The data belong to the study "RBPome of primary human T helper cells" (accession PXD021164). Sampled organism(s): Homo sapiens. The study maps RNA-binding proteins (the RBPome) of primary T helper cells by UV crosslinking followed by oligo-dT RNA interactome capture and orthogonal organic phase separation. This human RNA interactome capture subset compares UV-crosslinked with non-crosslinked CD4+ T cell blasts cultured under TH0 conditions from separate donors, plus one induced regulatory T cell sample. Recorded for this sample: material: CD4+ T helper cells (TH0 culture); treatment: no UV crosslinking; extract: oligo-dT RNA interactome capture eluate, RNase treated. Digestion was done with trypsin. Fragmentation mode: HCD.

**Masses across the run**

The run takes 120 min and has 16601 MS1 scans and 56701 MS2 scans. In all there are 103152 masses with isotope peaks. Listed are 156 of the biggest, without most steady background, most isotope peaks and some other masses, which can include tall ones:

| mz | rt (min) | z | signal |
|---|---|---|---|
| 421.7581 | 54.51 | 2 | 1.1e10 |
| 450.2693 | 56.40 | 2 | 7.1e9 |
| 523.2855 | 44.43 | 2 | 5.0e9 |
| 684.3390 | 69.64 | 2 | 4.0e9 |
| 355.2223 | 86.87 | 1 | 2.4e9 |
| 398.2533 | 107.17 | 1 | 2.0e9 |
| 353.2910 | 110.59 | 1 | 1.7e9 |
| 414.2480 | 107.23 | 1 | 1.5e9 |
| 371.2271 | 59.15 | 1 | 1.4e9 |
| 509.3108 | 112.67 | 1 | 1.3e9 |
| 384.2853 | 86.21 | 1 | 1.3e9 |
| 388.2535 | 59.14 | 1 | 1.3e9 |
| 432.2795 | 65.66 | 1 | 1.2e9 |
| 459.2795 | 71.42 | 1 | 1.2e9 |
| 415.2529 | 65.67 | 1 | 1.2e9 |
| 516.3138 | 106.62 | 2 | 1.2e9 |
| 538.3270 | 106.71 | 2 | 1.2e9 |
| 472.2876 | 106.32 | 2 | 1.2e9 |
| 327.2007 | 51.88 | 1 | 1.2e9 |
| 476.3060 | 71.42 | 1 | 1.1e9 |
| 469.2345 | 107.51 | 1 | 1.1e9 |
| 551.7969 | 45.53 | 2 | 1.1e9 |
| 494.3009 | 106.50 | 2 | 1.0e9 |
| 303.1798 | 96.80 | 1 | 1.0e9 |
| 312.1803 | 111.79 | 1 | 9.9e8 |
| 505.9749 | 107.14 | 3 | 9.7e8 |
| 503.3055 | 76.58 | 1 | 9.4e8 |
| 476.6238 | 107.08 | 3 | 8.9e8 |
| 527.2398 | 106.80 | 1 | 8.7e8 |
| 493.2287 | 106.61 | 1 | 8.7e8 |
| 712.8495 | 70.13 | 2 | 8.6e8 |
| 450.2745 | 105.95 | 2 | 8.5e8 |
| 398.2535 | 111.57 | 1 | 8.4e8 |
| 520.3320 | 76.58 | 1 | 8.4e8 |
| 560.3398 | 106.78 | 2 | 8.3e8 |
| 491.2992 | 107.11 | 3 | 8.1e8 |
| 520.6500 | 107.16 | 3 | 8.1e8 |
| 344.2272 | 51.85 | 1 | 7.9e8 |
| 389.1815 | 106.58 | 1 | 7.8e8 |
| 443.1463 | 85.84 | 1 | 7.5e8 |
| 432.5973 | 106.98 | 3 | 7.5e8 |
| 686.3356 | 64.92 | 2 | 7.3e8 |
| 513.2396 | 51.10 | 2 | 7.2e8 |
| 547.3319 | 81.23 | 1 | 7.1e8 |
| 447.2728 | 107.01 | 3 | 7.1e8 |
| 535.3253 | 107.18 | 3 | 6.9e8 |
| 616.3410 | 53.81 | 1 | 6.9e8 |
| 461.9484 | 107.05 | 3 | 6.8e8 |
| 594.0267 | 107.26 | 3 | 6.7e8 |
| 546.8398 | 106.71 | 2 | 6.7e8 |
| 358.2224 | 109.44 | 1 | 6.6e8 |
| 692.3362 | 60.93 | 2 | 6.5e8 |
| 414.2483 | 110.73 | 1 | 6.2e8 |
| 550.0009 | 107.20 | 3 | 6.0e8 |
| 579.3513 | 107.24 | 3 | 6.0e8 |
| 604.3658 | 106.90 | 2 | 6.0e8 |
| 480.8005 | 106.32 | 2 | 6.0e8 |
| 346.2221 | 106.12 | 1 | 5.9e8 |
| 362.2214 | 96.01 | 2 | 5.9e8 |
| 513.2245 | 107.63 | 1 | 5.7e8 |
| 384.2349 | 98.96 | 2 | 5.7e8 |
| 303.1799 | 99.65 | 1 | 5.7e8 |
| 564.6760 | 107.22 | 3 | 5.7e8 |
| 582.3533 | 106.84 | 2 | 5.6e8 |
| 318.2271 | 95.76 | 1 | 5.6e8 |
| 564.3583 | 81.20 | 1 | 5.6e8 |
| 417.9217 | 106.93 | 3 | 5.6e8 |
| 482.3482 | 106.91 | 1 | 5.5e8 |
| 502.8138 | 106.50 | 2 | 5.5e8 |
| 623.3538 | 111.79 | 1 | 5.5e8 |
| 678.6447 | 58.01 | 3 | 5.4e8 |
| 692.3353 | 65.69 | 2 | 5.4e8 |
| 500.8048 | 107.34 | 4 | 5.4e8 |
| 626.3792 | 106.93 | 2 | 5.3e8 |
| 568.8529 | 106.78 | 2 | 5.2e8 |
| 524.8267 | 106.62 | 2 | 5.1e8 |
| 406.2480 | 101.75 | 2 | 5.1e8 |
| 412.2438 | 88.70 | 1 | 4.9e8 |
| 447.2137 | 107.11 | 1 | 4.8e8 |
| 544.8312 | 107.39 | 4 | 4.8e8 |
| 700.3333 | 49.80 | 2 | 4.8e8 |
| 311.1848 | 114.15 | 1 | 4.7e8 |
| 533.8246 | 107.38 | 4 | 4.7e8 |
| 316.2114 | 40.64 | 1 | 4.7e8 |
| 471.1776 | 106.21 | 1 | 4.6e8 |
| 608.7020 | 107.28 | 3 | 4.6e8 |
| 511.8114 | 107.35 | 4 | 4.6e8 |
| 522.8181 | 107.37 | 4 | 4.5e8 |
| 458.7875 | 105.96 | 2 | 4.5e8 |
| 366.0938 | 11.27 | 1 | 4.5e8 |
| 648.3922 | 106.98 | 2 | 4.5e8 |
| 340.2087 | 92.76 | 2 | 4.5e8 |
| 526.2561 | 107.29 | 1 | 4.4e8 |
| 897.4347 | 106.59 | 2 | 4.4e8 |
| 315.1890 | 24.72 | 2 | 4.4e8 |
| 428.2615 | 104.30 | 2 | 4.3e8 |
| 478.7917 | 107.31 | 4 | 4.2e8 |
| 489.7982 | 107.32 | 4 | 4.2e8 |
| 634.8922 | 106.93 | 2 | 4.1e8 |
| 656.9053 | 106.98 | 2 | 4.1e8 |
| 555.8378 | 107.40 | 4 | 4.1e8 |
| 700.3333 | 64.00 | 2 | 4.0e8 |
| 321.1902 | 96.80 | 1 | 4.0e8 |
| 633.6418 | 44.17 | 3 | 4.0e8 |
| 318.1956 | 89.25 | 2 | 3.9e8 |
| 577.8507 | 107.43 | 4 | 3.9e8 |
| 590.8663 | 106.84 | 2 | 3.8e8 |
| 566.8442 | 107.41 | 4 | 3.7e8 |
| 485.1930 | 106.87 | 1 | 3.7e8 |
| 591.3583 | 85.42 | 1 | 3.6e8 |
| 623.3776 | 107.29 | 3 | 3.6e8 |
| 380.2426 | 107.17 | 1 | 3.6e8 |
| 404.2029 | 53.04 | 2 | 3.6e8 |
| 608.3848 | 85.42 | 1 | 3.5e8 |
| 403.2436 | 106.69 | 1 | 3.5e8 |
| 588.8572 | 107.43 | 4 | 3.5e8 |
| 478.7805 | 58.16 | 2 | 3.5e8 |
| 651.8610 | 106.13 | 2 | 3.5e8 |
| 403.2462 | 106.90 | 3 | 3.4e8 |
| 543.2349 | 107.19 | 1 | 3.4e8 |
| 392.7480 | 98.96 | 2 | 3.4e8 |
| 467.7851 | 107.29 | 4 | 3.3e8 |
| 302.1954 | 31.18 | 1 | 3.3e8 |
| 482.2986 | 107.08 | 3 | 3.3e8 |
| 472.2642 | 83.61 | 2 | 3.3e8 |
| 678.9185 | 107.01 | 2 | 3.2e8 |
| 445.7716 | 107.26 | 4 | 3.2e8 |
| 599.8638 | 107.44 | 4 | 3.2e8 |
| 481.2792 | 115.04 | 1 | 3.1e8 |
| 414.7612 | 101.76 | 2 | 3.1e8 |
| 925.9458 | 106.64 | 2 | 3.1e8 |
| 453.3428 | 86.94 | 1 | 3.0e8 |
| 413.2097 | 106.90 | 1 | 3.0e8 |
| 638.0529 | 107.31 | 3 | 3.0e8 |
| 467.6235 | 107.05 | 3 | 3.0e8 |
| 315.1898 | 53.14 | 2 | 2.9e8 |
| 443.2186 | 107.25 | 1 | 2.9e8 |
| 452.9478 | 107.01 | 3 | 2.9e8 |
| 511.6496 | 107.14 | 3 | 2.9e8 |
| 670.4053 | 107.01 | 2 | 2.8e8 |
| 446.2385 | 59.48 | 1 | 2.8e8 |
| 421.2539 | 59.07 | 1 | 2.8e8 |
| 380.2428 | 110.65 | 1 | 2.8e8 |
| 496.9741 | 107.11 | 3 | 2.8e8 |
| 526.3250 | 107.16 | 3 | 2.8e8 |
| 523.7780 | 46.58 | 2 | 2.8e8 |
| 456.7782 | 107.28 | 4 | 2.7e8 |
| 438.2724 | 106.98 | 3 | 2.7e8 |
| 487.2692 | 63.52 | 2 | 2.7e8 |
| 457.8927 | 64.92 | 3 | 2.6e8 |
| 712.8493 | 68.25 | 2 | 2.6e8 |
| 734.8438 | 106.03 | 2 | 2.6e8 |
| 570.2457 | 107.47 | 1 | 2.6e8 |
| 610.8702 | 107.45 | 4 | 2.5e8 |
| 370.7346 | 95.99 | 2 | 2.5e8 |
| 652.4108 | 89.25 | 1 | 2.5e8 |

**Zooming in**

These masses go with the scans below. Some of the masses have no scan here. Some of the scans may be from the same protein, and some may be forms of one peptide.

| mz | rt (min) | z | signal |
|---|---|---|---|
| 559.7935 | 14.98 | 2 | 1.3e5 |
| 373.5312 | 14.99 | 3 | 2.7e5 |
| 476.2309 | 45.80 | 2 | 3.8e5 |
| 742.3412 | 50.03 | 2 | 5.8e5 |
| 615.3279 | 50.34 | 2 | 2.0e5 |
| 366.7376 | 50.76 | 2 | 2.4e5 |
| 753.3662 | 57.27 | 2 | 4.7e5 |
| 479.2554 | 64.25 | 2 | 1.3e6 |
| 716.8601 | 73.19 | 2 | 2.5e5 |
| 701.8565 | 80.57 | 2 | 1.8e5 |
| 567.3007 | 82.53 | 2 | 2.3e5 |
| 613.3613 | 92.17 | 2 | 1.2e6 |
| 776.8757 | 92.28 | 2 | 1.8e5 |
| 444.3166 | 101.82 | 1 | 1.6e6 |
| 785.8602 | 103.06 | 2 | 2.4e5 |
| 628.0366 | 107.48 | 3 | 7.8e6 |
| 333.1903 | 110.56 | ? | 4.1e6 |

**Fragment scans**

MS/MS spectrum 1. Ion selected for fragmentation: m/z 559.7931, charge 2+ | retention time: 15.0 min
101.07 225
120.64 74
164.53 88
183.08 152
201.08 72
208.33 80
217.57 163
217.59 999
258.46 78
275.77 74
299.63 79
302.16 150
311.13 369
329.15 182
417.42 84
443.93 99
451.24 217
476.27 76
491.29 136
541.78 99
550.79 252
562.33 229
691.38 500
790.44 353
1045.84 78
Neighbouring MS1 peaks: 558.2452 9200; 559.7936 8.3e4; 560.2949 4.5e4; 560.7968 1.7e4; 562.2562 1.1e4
Matched peaks: 491.29 is y4, 562.33 is y5 +A, 691.38 is y6 +E, 790.44 is y7 +V, 201.08 is b2 +EA, 329.15 is b3 +Q, 451.24 is y8-17^2, 183.08 is b2-18, 311.13 is b3-18, 550.79 is parent-18^2, 101.07 is immonium Q
Peptide candidates:
  EAQVEATSRK	0.99

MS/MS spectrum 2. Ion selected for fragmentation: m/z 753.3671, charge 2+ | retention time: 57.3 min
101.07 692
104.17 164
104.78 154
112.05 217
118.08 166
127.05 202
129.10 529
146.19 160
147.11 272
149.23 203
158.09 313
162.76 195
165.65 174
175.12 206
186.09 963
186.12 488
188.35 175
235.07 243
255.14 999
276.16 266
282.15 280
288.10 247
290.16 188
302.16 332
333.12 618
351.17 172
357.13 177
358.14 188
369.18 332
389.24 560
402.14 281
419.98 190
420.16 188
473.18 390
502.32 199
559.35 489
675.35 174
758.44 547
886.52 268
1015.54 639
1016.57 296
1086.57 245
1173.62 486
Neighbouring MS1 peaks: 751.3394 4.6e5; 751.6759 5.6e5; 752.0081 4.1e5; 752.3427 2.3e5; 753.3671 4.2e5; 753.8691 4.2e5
Matched peaks: 147.11 is y1 +K, 276.16 is y2 +E, 389.24 is y3 +L, 502.32 is y4 +L, 559.35 is y5 +G, 758.44 is y7 +AQ, 1015.54 is y9 +EQ, 1086.57 is y10 +A, 1173.62 is y11 +S, 186.09 is b2 +(+57.02)-AG, 333.12 is b3 +M(+15.99), 420.16 is b4 +S, 129.10 is y1-18, 402.14 is b4-18, 473.18 is b5-18, 101.07 is a1, 158.09 is a2, 235.07 is internal M(+15.99)S
Peptide candidates:
  (+57.02)-AGM(+15.99)SAEQAQGLLEK	0.75
  something unlisted	0.25

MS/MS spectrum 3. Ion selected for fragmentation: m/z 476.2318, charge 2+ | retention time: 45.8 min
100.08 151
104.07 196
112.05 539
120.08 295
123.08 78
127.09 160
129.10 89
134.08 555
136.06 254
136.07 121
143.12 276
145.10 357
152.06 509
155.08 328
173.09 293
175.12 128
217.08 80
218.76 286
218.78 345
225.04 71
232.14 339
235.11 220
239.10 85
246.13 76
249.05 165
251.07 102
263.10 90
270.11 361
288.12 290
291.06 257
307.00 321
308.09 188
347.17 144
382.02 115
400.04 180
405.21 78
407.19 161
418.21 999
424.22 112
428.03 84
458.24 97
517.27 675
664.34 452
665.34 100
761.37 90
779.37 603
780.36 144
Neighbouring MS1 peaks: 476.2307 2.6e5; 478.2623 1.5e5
Matched peaks: 175.12 is y1 +R, 347.17 is y2 +D(+57.02), 418.21 is y3 +A, 517.27 is y4 +V, 664.34 is y5 +F, 779.37 is y6 +D, 173.09 is b2 +AT, 288.12 is b3 +D, 155.08 is b2-18, 270.11 is b3-18, 145.10 is a2, 217.08 is internal TD, 235.11 is internal DF-28, 263.10 is internal DF, 120.08 is immonium F
Peptide candidates:
  ATDFVAD(+57.02)R	0.75
  something unlisted	0.25

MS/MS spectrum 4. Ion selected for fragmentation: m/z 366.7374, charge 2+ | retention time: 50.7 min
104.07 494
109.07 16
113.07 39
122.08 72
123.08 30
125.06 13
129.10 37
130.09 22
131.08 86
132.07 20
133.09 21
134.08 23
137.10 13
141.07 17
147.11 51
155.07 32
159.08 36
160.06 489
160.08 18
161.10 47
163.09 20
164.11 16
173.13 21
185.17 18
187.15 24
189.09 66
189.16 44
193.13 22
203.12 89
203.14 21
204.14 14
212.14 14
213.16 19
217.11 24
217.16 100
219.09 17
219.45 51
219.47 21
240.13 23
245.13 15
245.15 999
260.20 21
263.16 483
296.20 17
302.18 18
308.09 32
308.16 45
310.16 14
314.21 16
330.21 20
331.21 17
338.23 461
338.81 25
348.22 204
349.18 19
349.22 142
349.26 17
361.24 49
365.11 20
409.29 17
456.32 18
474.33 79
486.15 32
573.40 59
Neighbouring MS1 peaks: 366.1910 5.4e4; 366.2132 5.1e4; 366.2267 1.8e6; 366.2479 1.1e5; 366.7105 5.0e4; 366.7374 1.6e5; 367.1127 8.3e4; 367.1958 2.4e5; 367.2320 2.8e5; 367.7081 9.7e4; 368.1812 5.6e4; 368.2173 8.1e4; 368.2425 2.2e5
Matched peaks: 147.11 is y1 +K, 260.20 is y2 +I, 361.24 is y3 +T, 474.33 is y4 +L, 573.40 is y5 +V, 159.08 is b2 +GT, 129.10 is y1-18, 130.09 is y1-17, 456.32 is y4-18, 141.07 is b2-18, 240.13 is b3-18, 131.08 is a2
Peptide candidates:
  GTVLTIK with an M+1 precursor	0.85
  something unlisted	0.15

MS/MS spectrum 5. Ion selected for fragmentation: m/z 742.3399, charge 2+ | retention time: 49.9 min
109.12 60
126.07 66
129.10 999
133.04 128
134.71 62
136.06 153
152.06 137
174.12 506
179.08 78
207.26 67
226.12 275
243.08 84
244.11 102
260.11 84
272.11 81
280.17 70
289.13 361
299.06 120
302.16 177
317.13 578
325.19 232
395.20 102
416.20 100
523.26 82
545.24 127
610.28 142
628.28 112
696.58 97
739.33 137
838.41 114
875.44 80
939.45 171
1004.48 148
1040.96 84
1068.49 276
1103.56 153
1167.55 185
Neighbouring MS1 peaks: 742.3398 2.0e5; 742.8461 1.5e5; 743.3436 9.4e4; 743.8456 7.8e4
Matched peaks: 395.20 is y3 +M(+15.99)TK, 523.26 is y5 +GA, 610.28 is y6 +S, 739.33 is y7 +E, 838.41 is y8 +V, 939.45 is y9 +T, 1068.49 is y10 +E, 1167.55 is y11 +V, 317.13 is b2 +(+57.02)-VC(+57.02), 416.20 is b3 +V, 545.24 is b4 +E, 875.44 is y9-64, 1103.56 is y11-64, 628.28 is b5-18, 129.10 is a1, 289.13 is a2, 133.04 is immonium C(cam)
Peptide candidates:
  (+57.02)-VC(+57.02)VETVESGAM(+15.99)TK	0.90

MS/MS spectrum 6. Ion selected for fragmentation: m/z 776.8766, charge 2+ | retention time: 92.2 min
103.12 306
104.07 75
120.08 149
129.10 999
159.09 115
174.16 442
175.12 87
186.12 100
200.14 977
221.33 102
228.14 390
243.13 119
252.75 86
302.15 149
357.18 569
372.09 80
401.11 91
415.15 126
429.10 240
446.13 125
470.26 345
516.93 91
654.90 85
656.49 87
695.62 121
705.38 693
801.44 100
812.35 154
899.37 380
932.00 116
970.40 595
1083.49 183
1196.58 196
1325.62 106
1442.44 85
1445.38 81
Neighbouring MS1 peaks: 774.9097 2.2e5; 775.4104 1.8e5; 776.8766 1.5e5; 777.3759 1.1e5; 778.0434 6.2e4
Matched peaks: 175.12 is y1 +R, 812.35 is y6, 899.37 is y7 +S, 970.40 is y8 +A, 1083.49 is y9 +I, 1196.58 is y10 +L, 1325.62 is y11 +E, 228.14 is b2 +(+57.02)-GL, 357.18 is b3 +E, 470.26 is b4 +L, 200.14 is a2, 243.13 is internal LE, 120.08 is immonium F
Peptide candidates:
  (+57.02)-GLELIASENFC(+57.02)SR	0.65
  something unlisted	0.35

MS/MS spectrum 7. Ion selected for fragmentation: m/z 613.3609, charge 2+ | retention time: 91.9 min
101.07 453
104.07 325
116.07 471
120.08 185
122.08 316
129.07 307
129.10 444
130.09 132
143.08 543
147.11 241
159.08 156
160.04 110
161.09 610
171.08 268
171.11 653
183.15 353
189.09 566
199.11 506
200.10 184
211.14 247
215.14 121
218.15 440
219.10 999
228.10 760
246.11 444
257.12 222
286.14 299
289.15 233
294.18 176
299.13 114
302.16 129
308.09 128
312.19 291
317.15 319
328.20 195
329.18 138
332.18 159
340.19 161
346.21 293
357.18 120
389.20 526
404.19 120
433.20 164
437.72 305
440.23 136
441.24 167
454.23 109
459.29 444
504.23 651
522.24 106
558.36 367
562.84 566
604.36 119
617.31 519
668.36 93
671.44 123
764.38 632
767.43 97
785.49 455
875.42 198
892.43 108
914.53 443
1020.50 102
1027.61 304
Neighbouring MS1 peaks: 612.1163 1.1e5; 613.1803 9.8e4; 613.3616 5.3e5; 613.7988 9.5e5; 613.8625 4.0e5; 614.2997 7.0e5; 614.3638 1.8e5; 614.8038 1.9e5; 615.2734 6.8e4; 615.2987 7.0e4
Matched peaks: 147.11 is y1 +K, 218.15 is y2 +A, 346.21 is y3 +Q, 459.29 is y4 +L, 558.36 is y5 +V, 671.44 is y6 +L, 785.49 is y7 +N, 914.53 is y8 +E, 1027.61 is y9 +L, 562.84 is y10^2 +P, 199.11 is b2 +TP, 312.19 is b3 +L, 441.24 is b4 +E, 668.36 is b6 +NL, 767.43 is b7 +V, 129.10 is y1-18, 130.09 is y1-17, 328.20 is y3-18, 329.18 is y3-17, 294.18 is b3-18, 171.11 is a2, 604.36 is parent-18^2, 340.19 is internal PLE, 357.18 is internal LEN, 454.23 is internal PLEN, 101.07 is immonium Q
Peptide candidates:
  TPLENLVLQAK	0.99

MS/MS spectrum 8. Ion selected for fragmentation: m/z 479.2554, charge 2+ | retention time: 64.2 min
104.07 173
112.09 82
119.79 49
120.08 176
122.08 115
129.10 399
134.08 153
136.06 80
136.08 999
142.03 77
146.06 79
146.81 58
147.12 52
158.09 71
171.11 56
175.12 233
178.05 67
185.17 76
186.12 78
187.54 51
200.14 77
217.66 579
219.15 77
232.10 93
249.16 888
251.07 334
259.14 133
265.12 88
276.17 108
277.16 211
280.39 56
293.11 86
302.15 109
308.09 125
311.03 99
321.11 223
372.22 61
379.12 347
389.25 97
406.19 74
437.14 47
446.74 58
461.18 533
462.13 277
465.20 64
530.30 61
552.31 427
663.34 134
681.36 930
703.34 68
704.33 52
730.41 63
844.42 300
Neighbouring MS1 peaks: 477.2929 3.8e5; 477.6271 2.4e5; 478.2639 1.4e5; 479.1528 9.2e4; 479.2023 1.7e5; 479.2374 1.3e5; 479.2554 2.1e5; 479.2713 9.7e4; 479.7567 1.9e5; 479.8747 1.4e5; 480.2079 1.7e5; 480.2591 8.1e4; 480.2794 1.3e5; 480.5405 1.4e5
Matched peaks: 175.12 is y1 +R, 276.17 is y2 +T, 389.25 is y3 +I, 552.31 is y4 +Y, 681.36 is y5 +E, 844.42 is y6 +Y, 277.16 is b2 +LY, 406.19 is b3 +E, 158.09 is y1-17, 259.14 is y2-17, 372.22 is y3-17, 663.34 is y5-18, 249.16 is a2, 265.12 is internal YE-28, 293.11 is internal YE, 112.09 is immonium R-17, 136.08 is immonium Y
Peptide candidates:
  LYEYITR	0.99

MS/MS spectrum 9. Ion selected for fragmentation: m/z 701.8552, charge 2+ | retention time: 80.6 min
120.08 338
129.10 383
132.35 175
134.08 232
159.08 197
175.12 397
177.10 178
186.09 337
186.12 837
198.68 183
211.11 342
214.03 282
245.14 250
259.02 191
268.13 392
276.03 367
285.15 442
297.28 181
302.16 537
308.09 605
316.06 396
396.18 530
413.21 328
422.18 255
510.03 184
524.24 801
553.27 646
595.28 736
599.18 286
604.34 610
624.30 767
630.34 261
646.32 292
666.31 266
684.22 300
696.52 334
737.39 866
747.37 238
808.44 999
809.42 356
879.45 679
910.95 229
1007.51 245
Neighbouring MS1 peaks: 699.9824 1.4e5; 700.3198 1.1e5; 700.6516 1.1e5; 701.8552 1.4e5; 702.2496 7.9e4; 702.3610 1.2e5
Matched peaks: 175.12 is y1 +R, 553.27 is y4 +SQY, 624.30 is y5 +A, 737.39 is y6 +L, 808.44 is y7 +A, 879.45 is y8 +A, 1007.51 is y9 +Q, 211.11 is b2 +LN(-17.03), 268.13 is b3 +G, 396.18 is b4 +Q, 524.24 is b5 +Q, 595.28 is b6 +A, 666.31 is b7 +A, 159.08 is internal AS, 186.09 is internal GQ
Peptide candidates:
  LN(-17.03)GQQAALASQYR	0.65
  LNGQ(-17.03)QAALASQYR	0.05
  something unlisted	0.30
The peaks do not settle the modification site.

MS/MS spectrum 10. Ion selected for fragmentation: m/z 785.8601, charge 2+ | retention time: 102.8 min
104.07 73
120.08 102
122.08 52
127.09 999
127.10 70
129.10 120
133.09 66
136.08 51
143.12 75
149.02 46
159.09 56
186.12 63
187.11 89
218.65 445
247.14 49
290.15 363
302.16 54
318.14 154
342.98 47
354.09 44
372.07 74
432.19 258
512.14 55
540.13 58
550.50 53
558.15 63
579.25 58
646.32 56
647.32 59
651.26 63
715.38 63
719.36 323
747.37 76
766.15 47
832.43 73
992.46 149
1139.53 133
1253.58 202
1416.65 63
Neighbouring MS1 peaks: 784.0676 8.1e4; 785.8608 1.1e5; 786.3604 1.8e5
Matched peaks: 719.36 is y6, 832.43 is y7 +L, 992.46 is y8 +C(+57.02), 1139.53 is y9 +F, 1253.58 is y10 +N, 1416.65 is y11 +Y, 318.14 is b2 +(+57.02)-PY, 432.19 is b3 +N, 579.25 is b4 +F, 127.09 is a1, 290.15 is a2, 120.08 is immonium F, 136.08 is immonium Y
Peptide candidates:
  (+57.02)-PYNFC(+57.02)LPSLSC(+57.02)R	0.80
  something unlisted	0.20

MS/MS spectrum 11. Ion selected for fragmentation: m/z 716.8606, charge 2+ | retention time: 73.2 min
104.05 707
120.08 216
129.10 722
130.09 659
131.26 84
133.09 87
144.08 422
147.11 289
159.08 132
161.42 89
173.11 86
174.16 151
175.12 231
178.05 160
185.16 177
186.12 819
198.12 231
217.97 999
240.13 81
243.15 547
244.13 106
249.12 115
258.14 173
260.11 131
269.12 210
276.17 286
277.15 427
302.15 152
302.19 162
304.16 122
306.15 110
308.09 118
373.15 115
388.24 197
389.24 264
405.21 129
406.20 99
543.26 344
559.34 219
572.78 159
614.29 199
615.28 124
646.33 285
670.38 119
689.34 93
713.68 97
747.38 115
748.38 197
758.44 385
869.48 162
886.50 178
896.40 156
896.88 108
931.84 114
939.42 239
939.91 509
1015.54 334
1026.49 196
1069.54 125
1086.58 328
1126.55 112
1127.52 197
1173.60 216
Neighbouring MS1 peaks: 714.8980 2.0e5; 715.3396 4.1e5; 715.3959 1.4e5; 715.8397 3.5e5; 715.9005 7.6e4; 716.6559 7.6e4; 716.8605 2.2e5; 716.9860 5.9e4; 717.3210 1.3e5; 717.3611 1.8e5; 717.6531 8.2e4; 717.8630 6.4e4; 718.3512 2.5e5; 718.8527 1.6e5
Matched peaks: 147.11 is y1 +K, 389.24 is y3 +LE, 559.34 is y5 +GL, 758.44 is y7 +AQ, 886.50 is y8 +Q, 1015.54 is y9 +E, 1086.58 is y10 +A, 1173.60 is y11 +S, 260.11 is b3 +AGM, 129.10 is y1-18, 130.09 is y1-17, 258.14 is y2-18, 670.38 is y6-17, 869.48 is y8-17, 1069.54 is y10-17, 1026.49 is b11-18, 104.05 is immonium M
Peptide candidates:
  AGMSAEQAQGLLEK	0.99

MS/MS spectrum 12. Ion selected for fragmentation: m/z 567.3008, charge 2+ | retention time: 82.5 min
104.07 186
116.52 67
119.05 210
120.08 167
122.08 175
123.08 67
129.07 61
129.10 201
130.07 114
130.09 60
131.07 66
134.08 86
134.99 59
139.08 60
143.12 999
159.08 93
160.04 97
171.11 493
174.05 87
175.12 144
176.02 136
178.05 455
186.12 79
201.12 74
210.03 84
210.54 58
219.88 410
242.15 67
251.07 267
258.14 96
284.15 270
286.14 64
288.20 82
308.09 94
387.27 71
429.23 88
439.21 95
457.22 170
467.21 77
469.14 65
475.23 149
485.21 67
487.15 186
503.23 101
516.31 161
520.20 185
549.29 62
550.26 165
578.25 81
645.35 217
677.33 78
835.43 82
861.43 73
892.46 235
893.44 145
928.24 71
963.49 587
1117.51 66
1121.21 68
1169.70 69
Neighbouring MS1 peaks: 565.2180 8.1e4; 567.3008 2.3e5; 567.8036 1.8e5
Matched peaks: 175.12 is y1 +R, 288.20 is y2 +L, 387.27 is y3 +V, 516.31 is y4 +E, 645.35 is y5 +E, 835.43 is y6 +W(+3.99), 892.46 is y7 +G, 963.49 is y8 +A, 171.11 is b2 +AV, 242.15 is b3 +A, 143.12 is a2
Peptide candidates:
  AVAGW(+3.99)EEVLR	0.90

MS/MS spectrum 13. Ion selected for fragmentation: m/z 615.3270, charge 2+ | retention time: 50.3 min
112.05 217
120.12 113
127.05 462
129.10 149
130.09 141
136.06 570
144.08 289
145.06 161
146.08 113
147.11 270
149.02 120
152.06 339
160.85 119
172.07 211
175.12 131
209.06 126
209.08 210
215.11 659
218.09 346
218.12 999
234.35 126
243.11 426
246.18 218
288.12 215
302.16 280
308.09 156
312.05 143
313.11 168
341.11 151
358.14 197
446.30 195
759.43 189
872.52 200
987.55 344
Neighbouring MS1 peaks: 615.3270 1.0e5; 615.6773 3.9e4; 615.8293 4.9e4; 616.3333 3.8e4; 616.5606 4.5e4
Matched peaks: 147.11 is y1 +K, 246.18 is y2 +V, 446.30 is y4 +TV, 759.43 is y7 +NAQ, 872.52 is y8 +L, 987.55 is y9 +D, 172.07 is b1 +(+57.02)-N, 243.11 is b2 +A, 358.14 is b3 +D, 129.10 is y1-18, 130.09 is y1-17, 341.11 is b3-17, 144.08 is a1, 215.11 is a2
Peptide candidates:
  (+57.02)-NADLNAQTVVK	0.80
  something unlisted	0.20

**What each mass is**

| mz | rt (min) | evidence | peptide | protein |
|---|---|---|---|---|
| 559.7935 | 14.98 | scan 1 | EAQVEATSRK | TOP3B |
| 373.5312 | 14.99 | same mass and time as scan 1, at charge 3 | EAQVEATSRK | TOP3B |
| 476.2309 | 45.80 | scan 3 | ATDFVAD(+57.02)R (uncertain) | IDH2, if the peptide is right |
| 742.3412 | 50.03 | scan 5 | (+57.02)-VC(+57.02)VETVESGAM(+15.99)TK | IDH2 |
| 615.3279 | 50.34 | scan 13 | (+57.02)-NADLNAQTVVK (uncertain) | PRRC2C, if the peptide is right |
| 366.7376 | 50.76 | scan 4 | GTVLTIK with an M+1 precursor | PDCD11 |
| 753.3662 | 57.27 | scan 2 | (+57.02)-AGM(+15.99)SAEQAQGLLEK (uncertain) | GSTK1, if the peptide is right |
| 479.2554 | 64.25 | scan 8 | LYEYITR | TOP3B |
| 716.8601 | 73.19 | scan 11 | AGMSAEQAQGLLEK | GSTK1 |
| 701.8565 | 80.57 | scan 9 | LN(-17.03)GQQAALASQYR (uncertain) | PRRC2C, if the peptide is right |
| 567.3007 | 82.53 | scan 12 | AVAGW(+3.99)EEVLR | DHX30 |
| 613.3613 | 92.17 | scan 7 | TPLENLVLQAK | DHX30 |
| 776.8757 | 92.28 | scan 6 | (+57.02)-GLELIASENFC(+57.02)SR (uncertain) | SHMT2, if the peptide is right |
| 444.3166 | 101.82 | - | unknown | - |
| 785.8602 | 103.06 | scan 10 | (+57.02)-PYNFC(+57.02)LPSLSC(+57.02)R (uncertain) | KRT31 (or a close relative), a contaminant, if the peptide is right |
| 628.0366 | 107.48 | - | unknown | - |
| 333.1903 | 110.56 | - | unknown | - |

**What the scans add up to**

- Scans 1 and 8: 2 peptides of DNA topoisomerase 3-beta-1 (TOP3B, O95985). These scans cover residues 282-291 and 408-414 of its 862 residues.
- Scans 7 and 12: 2 peptides of ATP-dependent RNA helicase DHX30 (DHX30, Q7L2E3). These scans cover residues 814-824 and 942-951 of its 1194 residues.